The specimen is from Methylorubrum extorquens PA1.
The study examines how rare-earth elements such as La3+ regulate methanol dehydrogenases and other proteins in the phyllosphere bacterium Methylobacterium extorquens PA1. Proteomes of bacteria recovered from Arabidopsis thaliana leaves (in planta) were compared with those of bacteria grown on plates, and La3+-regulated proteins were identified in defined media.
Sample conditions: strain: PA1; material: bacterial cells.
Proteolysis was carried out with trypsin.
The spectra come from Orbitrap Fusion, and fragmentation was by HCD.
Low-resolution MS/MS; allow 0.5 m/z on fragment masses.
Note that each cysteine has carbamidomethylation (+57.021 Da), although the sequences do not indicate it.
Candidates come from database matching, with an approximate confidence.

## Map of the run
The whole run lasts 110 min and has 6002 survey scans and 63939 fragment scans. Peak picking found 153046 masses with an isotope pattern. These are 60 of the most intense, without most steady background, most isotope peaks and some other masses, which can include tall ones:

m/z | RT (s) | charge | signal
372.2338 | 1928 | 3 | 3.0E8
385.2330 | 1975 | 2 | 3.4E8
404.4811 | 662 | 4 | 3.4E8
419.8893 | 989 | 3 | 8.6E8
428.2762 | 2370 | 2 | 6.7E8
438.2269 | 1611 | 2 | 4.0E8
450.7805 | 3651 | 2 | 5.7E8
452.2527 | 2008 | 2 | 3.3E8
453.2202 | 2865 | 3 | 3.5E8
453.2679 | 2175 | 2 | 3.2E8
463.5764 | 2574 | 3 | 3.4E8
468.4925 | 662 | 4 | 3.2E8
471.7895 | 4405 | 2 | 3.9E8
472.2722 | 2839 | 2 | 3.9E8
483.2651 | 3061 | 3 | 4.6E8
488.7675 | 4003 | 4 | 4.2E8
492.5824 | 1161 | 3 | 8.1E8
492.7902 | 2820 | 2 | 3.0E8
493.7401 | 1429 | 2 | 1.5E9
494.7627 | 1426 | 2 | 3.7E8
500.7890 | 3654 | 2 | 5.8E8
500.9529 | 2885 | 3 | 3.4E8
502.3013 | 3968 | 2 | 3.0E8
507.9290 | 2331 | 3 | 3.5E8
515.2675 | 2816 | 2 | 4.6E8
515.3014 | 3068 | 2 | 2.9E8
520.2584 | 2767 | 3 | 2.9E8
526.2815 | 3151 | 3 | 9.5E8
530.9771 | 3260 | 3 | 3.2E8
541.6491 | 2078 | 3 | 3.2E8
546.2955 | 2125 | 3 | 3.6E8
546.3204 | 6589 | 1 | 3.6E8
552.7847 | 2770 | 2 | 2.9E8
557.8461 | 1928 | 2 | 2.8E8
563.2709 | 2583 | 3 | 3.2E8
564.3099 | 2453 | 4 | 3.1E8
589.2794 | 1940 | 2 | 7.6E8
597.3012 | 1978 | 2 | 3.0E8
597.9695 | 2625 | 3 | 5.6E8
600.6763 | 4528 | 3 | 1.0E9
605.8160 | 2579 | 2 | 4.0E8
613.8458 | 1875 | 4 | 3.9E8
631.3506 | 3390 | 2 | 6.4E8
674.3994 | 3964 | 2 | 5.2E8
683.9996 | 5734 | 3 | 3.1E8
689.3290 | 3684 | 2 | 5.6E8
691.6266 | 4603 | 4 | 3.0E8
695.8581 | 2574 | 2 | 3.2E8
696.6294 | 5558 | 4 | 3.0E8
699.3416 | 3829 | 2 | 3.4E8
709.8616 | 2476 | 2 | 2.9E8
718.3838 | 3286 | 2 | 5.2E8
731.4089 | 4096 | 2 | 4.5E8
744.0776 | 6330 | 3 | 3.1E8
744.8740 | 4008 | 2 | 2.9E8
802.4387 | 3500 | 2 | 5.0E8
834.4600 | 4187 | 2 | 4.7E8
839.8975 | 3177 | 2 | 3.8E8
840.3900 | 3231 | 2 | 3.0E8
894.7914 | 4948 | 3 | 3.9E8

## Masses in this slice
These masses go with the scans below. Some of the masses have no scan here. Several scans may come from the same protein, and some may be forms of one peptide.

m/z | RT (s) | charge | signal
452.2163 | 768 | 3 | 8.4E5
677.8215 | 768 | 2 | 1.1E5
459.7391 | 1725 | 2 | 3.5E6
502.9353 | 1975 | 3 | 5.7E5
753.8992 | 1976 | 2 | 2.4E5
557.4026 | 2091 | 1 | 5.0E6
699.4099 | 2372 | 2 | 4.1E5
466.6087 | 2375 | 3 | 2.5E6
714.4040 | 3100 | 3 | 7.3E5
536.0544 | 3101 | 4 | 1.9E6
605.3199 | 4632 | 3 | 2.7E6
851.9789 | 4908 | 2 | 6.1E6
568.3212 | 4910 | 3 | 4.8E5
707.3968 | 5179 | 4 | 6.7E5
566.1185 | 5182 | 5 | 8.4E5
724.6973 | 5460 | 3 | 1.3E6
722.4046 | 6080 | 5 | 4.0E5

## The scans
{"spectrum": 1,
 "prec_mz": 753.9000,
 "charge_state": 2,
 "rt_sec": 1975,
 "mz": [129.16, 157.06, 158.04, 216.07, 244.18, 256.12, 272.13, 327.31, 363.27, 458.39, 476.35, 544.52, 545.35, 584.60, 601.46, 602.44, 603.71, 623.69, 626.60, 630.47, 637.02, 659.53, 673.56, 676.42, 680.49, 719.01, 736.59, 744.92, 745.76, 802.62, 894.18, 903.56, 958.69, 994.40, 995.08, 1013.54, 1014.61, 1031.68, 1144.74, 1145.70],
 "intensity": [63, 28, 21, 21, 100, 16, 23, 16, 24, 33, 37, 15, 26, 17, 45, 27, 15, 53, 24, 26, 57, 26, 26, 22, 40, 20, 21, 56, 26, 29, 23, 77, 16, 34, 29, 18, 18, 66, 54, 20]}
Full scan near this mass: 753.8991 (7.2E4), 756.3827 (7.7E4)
ID: FSKLQTEGAGEIAR
Match confidence: 99%
Source protein: Putative NADH dehydrogenase (Ubiquinone) 1 alpha subcomplex (TK0001_4682, A0A2N9AVD7, Methylorubrum extorquens)
Peak annotations: 903.56: y9, 1031.68: y10, 637.02: y12(2+), 744.92: p-18(2+), 1144.74: y11, 680.49: y13(2+), 476.35: b4, 458.39: b4-18, 802.62: y8, 673.56: y7, 545.35: y5, 363.27: b3, 1145.70: y11 isotope, 1013.54: y10-18

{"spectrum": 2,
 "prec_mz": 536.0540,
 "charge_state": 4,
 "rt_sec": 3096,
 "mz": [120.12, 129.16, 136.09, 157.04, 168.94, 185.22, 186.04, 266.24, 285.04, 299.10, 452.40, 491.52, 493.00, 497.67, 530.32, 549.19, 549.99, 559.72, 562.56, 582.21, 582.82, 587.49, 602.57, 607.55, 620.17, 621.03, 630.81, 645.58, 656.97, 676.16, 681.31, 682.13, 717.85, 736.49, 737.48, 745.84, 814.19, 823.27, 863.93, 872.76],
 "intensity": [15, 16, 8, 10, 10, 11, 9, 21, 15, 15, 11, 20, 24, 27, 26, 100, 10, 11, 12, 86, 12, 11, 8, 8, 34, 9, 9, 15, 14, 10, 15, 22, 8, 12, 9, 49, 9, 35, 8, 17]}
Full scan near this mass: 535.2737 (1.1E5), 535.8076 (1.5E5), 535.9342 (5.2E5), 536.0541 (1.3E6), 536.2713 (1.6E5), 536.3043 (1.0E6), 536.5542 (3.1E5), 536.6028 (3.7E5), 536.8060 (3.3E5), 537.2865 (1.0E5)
ID: VGQIVGVQANLRYPDSIRR
Match confidence: 90%
Source protein: Putative NADH dehydrogenase (Ubiquinone) 1 alpha subcomplex (TK0001_4682, A0A2N9AVD7, Methylorubrum extorquens)
Peak annotations: 549.19: y14(3+), 582.21: y15(3+), 823.27: y14(2+), 620.17: y16(3+), 530.32: y13(3+), 266.24: y4(2+), 872.76: y15(2+), 129.16: a2, 285.04: b3, 645.58: y10(2+), 157.04: b2 or y1-18, 136.09: Imm-Y

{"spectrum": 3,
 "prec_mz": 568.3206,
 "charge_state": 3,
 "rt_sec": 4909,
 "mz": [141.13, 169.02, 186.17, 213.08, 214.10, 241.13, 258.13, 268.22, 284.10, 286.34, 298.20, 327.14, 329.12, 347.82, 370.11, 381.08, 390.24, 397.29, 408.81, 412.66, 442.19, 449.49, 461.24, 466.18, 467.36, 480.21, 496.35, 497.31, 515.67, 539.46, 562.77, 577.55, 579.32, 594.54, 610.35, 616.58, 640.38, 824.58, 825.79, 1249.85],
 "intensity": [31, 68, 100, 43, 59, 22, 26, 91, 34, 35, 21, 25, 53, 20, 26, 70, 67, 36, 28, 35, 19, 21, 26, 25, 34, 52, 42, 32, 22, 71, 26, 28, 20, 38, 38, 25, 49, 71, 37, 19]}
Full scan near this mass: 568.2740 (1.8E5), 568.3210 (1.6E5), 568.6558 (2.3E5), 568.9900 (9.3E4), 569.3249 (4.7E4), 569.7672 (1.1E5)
ID: DGLPAVIVNPSTPIGPR
Match confidence: 90%
Source protein: Putative dihydroflavonol-4-reductase (Dihydrokaempferol 4-reductase) (TK0001_4085, A0A2N9ATM1, Methylorubrum extorquens)
Peak annotations: 268.22: b3-18, 539.46: y5, 824.58: y8, 329.12: y3, 480.21: b10-18(2+), 640.38: y6, 286.34: b3, 412.66: y8(2+), 562.77: p-18(3+), 461.24: y9-18(2+) or y9-17(2+), 258.13: a3, 616.58: y12-18(2+), 1249.85: y12, 442.19: y4

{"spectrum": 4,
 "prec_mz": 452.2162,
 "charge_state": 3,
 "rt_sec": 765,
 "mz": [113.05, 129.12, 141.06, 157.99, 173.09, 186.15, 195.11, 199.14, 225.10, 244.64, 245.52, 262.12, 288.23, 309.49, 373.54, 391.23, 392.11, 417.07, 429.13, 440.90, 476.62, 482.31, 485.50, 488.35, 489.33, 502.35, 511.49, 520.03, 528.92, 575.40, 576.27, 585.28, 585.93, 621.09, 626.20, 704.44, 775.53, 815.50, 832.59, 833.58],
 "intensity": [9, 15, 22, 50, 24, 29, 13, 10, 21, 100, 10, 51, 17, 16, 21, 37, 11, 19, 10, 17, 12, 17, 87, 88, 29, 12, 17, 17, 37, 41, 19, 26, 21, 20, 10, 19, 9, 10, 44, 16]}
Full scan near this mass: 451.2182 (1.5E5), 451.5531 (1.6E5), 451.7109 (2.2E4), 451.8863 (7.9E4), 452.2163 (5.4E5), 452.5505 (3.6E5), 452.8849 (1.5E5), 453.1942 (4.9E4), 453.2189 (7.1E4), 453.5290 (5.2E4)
ID: NALSHGAESPESR
Match confidence: 99%
Source protein: Chemotaxis protein CheA (TK0001_2943, A0A2N9AQA3, Methylorubrum extorquens)
Peak annotations: 244.64: y4(2+), 488.35: y4, 485.50: y9(2+), 262.12: y2, 832.59: y8, 575.40: y5, 528.92: y10(2+), 391.23: y3, 186.15: b2, 489.33: y4 isotope, 585.28: y11(2+), 621.09: y12(2+), 417.07: y8(2+), 576.27: y5 isotope, 704.44: y6, 288.23: y5(2+), 833.58: y8 isotope, 392.11: y3 isotope, 775.53: y7

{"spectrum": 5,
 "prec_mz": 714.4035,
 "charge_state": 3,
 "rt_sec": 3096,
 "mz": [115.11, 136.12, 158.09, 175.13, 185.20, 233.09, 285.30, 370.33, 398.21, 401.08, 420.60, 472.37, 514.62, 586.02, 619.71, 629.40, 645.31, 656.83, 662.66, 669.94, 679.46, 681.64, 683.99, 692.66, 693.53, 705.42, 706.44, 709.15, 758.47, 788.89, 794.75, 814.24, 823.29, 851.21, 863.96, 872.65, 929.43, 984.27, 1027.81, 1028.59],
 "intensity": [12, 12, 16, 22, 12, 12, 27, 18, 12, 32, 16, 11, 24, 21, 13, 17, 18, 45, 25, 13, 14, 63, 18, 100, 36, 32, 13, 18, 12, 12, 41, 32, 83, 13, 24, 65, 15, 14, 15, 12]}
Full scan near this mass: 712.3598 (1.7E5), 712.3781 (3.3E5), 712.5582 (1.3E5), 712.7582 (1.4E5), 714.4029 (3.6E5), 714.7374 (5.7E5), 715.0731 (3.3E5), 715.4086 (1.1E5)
Same neutral mass as scan 2, at another charge and at about the same time. The peaks in common include that scan's b3, y10(2+), y14(2+), y15(2+) and y16(3+).
ID: VGQIVGVQANLRYPDSIRR
Match confidence: 90%
Source protein: Putative NADH dehydrogenase (Ubiquinone) 1 alpha subcomplex (TK0001_4682, A0A2N9AVD7, Methylorubrum extorquens)
Peak annotations: 823.29: y14(2+), 872.65: y15(2+), 794.75: y13(2+), 285.30: b3, 662.66: y17(3+), 175.13: y1, 645.31: y10(2+), 370.33: a4, 629.40: y5-17, 158.09: y1-17, 929.43: y16(2+), 984.27: b18(2+) or y17-18(2+), 619.71: y16(3+), 136.12: Imm-Y, 398.21: b4

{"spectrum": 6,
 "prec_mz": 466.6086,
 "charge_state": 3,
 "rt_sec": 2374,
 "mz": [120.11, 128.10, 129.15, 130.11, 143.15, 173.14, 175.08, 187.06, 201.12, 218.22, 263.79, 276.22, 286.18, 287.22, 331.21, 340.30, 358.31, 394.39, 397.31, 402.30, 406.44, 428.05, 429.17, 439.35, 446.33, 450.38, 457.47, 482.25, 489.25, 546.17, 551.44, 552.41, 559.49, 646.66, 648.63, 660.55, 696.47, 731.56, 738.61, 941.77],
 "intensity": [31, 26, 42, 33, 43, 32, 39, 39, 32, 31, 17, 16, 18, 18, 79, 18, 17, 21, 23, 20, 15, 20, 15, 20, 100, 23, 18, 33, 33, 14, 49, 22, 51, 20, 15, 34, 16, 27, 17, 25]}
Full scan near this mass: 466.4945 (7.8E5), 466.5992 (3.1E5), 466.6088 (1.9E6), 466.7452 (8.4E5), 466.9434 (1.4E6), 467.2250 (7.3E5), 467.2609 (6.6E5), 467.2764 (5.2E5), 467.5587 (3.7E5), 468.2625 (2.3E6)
ID: VTGKAPLATIDGVR
Match confidence: 99%
Source protein: Putative dihydroflavonol-4-reductase (Dihydrokaempferol 4-reductase) (TK0001_4085, A0A2N9ATM1, Methylorubrum extorquens)
Peak annotations: 446.33: y4, 331.21: y3, 559.49: y5, 175.08: y1, 660.55: y6, 201.12: b2, 173.14: a2, 731.56: y7, 941.77: y9, 439.35: b5-18, 457.47: b5, 738.61: b8

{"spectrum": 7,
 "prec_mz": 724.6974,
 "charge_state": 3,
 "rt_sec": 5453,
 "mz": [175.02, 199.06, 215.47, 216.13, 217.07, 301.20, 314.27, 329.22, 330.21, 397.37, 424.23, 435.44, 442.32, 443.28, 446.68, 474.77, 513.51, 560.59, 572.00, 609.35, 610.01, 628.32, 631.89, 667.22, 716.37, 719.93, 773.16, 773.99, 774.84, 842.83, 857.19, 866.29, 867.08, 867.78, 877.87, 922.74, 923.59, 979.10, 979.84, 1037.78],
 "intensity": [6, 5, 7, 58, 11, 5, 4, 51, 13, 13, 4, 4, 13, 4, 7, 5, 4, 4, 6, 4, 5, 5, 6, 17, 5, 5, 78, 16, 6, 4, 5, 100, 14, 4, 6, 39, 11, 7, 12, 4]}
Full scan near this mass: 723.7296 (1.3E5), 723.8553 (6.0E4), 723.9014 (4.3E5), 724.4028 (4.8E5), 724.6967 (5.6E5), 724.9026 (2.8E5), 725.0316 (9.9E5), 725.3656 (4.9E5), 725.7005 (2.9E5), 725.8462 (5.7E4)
ID: TNLIWPDVEIVEADMRDR
Match confidence: 90%
Source protein: Putative dihydroflavonol-4-reductase (Dihydrokaempferol 4-reductase) (TK0001_4085, A0A2N9ATM1, Methylorubrum extorquens)
Peak annotations: 866.29: y14(2+), 773.16: y13(2+), 216.13: b2, 329.22: b3, 922.74: y15(2+), 667.22: y11(2+), 442.32: b4, 979.10: y16(2+), 446.68: y7(2+), 631.89: b11-18(2+), 175.02: y1, 628.32: b5, 199.06: b2-17, 301.20: a3, 424.23: b4-18, 443.28: b4 isotope

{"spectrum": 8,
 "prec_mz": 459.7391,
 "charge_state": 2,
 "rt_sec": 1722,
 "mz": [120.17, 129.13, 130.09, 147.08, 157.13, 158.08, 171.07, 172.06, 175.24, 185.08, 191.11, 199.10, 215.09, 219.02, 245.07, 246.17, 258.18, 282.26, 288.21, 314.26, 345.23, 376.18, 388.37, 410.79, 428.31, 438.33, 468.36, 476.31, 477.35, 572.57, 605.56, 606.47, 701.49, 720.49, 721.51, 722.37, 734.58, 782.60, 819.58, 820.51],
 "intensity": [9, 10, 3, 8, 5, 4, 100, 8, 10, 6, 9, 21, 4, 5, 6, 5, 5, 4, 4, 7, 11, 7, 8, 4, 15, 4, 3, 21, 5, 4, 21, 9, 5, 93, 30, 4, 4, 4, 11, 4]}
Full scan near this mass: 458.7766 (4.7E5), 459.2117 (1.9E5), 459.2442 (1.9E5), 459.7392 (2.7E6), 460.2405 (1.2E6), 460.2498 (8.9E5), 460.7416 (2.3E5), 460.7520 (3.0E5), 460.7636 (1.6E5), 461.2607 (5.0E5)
ID: VVDEMVAR
Match confidence: 99%
Source protein: Putative dihydroflavonol-4-reductase (Dihydrokaempferol 4-reductase) (TK0001_4085, A0A2N9ATM1, Methylorubrum extorquens)
Peak annotations: 171.07: a2, 720.49: y6, 721.51: y6 isotope, 476.31: y4, 199.10: b2, 605.56: y5, 345.23: y3, 819.58: y7, 175.24: y1, 606.47: y5 isotope, 314.26: b3, 477.35: y4 isotope, 157.13: y1-18, 820.51: y7 isotope

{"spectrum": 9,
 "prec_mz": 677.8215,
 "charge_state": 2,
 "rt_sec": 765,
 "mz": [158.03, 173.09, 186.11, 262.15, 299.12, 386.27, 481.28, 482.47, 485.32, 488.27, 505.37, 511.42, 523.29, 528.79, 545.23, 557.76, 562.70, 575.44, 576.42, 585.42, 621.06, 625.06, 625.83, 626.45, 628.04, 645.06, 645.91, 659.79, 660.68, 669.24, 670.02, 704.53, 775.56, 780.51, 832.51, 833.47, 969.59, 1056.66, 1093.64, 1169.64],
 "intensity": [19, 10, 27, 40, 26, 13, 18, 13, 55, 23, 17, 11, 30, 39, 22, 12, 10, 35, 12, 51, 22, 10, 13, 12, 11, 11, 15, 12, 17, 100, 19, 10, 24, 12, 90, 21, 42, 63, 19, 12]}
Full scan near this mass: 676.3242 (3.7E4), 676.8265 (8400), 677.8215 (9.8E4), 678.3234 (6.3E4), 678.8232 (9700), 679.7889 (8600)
The same neutral mass as scan 4, in a different charge state and at about the same time. The peaks in common include that scan's y5, y6, y7, y8, y9(2+), y10(2+), y11(2+) and y12(2+).
ID: NALSHGAESPESR
Match confidence: 99%
Source protein: Chemotaxis protein CheA (TK0001_2943, A0A2N9AQA3, Methylorubrum extorquens)
Peak annotations: 669.24: p-18(2+), 832.51: y8, 1056.66: y10, 485.32: y9(2+), 585.42: y11(2+), 969.59: y9, 262.15: y2, 528.79: y10(2+), 575.44: y5, 523.29: b5, 186.11: b2, 299.12: b3, 775.56: y7, 488.27: y4, 621.06: y12(2+), 833.47: y8 isotope, 158.03: a2 or y1-17, 1093.64: b11, 505.37: b5-18, 386.27: b4, 576.42: y5 isotope, 780.51: b8, 1169.64: y11, 704.53: y6

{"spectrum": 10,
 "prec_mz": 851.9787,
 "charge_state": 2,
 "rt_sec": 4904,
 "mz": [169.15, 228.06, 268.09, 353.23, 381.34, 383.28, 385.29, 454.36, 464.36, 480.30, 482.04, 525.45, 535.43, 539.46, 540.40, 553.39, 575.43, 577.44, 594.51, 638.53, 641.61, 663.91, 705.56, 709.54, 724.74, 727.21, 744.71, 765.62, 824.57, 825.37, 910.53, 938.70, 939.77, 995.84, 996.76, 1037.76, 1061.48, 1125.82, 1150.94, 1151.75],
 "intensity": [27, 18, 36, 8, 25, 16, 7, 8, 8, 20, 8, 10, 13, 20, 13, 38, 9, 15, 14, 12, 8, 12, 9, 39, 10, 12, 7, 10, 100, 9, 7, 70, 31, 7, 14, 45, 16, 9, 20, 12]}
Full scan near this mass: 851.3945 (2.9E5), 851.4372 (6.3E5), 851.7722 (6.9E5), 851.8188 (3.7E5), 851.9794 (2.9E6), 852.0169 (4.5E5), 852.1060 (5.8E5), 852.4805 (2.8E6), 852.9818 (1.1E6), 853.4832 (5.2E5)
ID: DGLPAVIVNPSTPIGPR
Match confidence: 99%
Source protein: Putative dihydroflavonol-4-reductase (Dihydrokaempferol 4-reductase) (TK0001_4085, A0A2N9ATM1, Methylorubrum extorquens)
Peak annotations: 824.57: y8, 938.70: y9, 1037.76: y10, 709.54: y14(2+), 553.39: b6, 268.09: b3-18, 939.77: y9 isotope, 539.46: y5, 1150.94: y11, 383.28: b4, 535.43: b6-18, 638.53: a7, 1151.75: y11 isotope, 525.45: a6, 765.62: b8, 825.37: y8 isotope, 454.36: b5

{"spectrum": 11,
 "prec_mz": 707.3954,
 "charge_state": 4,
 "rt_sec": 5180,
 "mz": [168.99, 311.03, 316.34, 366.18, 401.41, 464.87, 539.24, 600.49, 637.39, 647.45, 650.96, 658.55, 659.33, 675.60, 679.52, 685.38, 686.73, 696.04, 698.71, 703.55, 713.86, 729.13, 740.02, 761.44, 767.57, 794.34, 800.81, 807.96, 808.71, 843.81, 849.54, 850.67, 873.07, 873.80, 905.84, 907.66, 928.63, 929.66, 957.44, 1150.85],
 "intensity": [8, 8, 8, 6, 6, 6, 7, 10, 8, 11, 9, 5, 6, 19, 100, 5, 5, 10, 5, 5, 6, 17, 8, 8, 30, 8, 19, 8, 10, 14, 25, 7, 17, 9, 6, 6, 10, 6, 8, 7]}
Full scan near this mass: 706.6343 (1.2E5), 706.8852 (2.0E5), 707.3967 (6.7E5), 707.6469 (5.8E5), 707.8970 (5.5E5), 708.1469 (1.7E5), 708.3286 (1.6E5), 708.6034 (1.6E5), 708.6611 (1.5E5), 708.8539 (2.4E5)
ID: IPAFVDTGLNLAHVDDVAAGHLLALRK
Match confidence: 90%
Source protein: Putative dihydroflavonol-4-reductase (Dihydrokaempferol 4-reductase) (TK0001_4085, A0A2N9ATM1, Methylorubrum extorquens)
Peak annotations: 849.54: y24(3+), 675.60: b13(2+), 873.07: y25(3+), 729.13: y21(3+), 843.81: y16(2+), 600.49: y5, 807.96: y15(2+), 794.34: y23-18(3+), 957.44: y18(2+), 539.24: y15(3+), 907.66: y8

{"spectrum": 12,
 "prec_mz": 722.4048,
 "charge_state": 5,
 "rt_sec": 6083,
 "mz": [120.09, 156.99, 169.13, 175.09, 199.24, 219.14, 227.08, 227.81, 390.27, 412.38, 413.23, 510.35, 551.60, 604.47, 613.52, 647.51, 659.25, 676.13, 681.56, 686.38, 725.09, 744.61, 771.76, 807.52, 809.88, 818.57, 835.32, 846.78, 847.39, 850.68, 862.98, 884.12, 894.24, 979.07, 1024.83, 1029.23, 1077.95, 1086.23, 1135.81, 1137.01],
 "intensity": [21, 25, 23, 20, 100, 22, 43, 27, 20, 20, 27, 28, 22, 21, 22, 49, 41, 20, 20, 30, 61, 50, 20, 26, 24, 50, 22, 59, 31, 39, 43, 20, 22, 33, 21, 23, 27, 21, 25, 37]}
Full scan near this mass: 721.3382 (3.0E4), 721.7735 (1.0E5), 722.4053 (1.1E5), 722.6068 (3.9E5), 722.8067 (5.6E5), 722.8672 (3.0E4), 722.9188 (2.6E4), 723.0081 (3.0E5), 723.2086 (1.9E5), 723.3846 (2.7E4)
ID: IILDAAQGKIPAFVDTGLNLAHVDDVAAGHLLALR
Match confidence: 90%
Source protein: Putative dihydroflavonol-4-reductase (Dihydrokaempferol 4-reductase) (TK0001_4085, A0A2N9ATM1, Methylorubrum extorquens)
Peak annotations: 199.24: a2, 227.08: b2, 850.68: y8, 686.38: y20(3+), 156.99: y1-18, 1135.81: y11 or y22(2+), 1086.23: y21(2+), 120.09: Imm-F, 175.09: y1, 390.27: y7(2+), 884.12: y17-18(2+)

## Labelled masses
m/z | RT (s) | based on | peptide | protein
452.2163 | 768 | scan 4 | NALSHGAESPESR | Chemotaxis protein CheA (A0A2N9AQA3)
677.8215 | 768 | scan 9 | NALSHGAESPESR | Chemotaxis protein CheA (A0A2N9AQA3)
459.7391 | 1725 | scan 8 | VVDEMVAR | Putative dihydroflavonol-4-reductase (Dihydrokaempferol 4-reductase) (A0A2N9ATM1)
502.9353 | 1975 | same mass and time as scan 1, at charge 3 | FSKLQTEGAGEIAR | Putative NADH dehydrogenase (Ubiquinone) 1 alpha subcomplex (A0A2N9AVD7)
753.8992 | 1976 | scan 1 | FSKLQTEGAGEIAR | Putative NADH dehydrogenase (Ubiquinone) 1 alpha subcomplex (A0A2N9AVD7)
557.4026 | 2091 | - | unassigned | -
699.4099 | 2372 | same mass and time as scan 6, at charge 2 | VTGKAPLATIDGVR | Putative dihydroflavonol-4-reductase (Dihydrokaempferol 4-reductase) (A0A2N9ATM1)
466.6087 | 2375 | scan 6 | VTGKAPLATIDGVR | Putative dihydroflavonol-4-reductase (Dihydrokaempferol 4-reductase) (A0A2N9ATM1)
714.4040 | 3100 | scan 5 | VGQIVGVQANLRYPDSIRR | Putative NADH dehydrogenase (Ubiquinone) 1 alpha subcomplex (A0A2N9AVD7)
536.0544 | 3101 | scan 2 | VGQIVGVQANLRYPDSIRR | Putative NADH dehydrogenase (Ubiquinone) 1 alpha subcomplex (A0A2N9AVD7)
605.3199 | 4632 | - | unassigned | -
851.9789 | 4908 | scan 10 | DGLPAVIVNPSTPIGPR | Putative dihydroflavonol-4-reductase (Dihydrokaempferol 4-reductase) (A0A2N9ATM1)
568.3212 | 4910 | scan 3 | DGLPAVIVNPSTPIGPR | Putative dihydroflavonol-4-reductase (Dihydrokaempferol 4-reductase) (A0A2N9ATM1)
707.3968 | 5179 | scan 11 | IPAFVDTGLNLAHVDDVAAGHLLALRK | Putative dihydroflavonol-4-reductase (Dihydrokaempferol 4-reductase) (A0A2N9ATM1)
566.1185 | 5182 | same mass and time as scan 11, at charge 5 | IPAFVDTGLNLAHVDDVAAGHLLALRK | Putative dihydroflavonol-4-reductase (Dihydrokaempferol 4-reductase) (A0A2N9ATM1)
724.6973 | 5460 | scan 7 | TNLIWPDVEIVEADMRDR | Putative dihydroflavonol-4-reductase (Dihydrokaempferol 4-reductase) (A0A2N9ATM1)
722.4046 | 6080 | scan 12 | IILDAAQGKIPAFVDTGLNLAHVDDVAAGHLLALR | Putative dihydroflavonol-4-reductase (Dihydrokaempferol 4-reductase) (A0A2N9ATM1)

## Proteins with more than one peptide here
- Scans 1, 2 and 5: 2 peptides of Putative NADH dehydrogenase (Ubiquinone) 1 alpha subcomplex (TK0001_4682, A0A2N9AVD7, Methylorubrum extorquens). These scans cover residues 62-80 and 103-116 of its 389 residues.
- Scans 3, 6, 7, 8, 10, 11 and 12: 6 peptides of Putative dihydroflavonol-4-reductase (Dihydrokaempferol 4-reductase) (TK0001_4085, A0A2N9ATM1, Methylorubrum extorquens). These scans cover residues 56-73, 169-193, 203-238 and 292-305 of its 347 residues.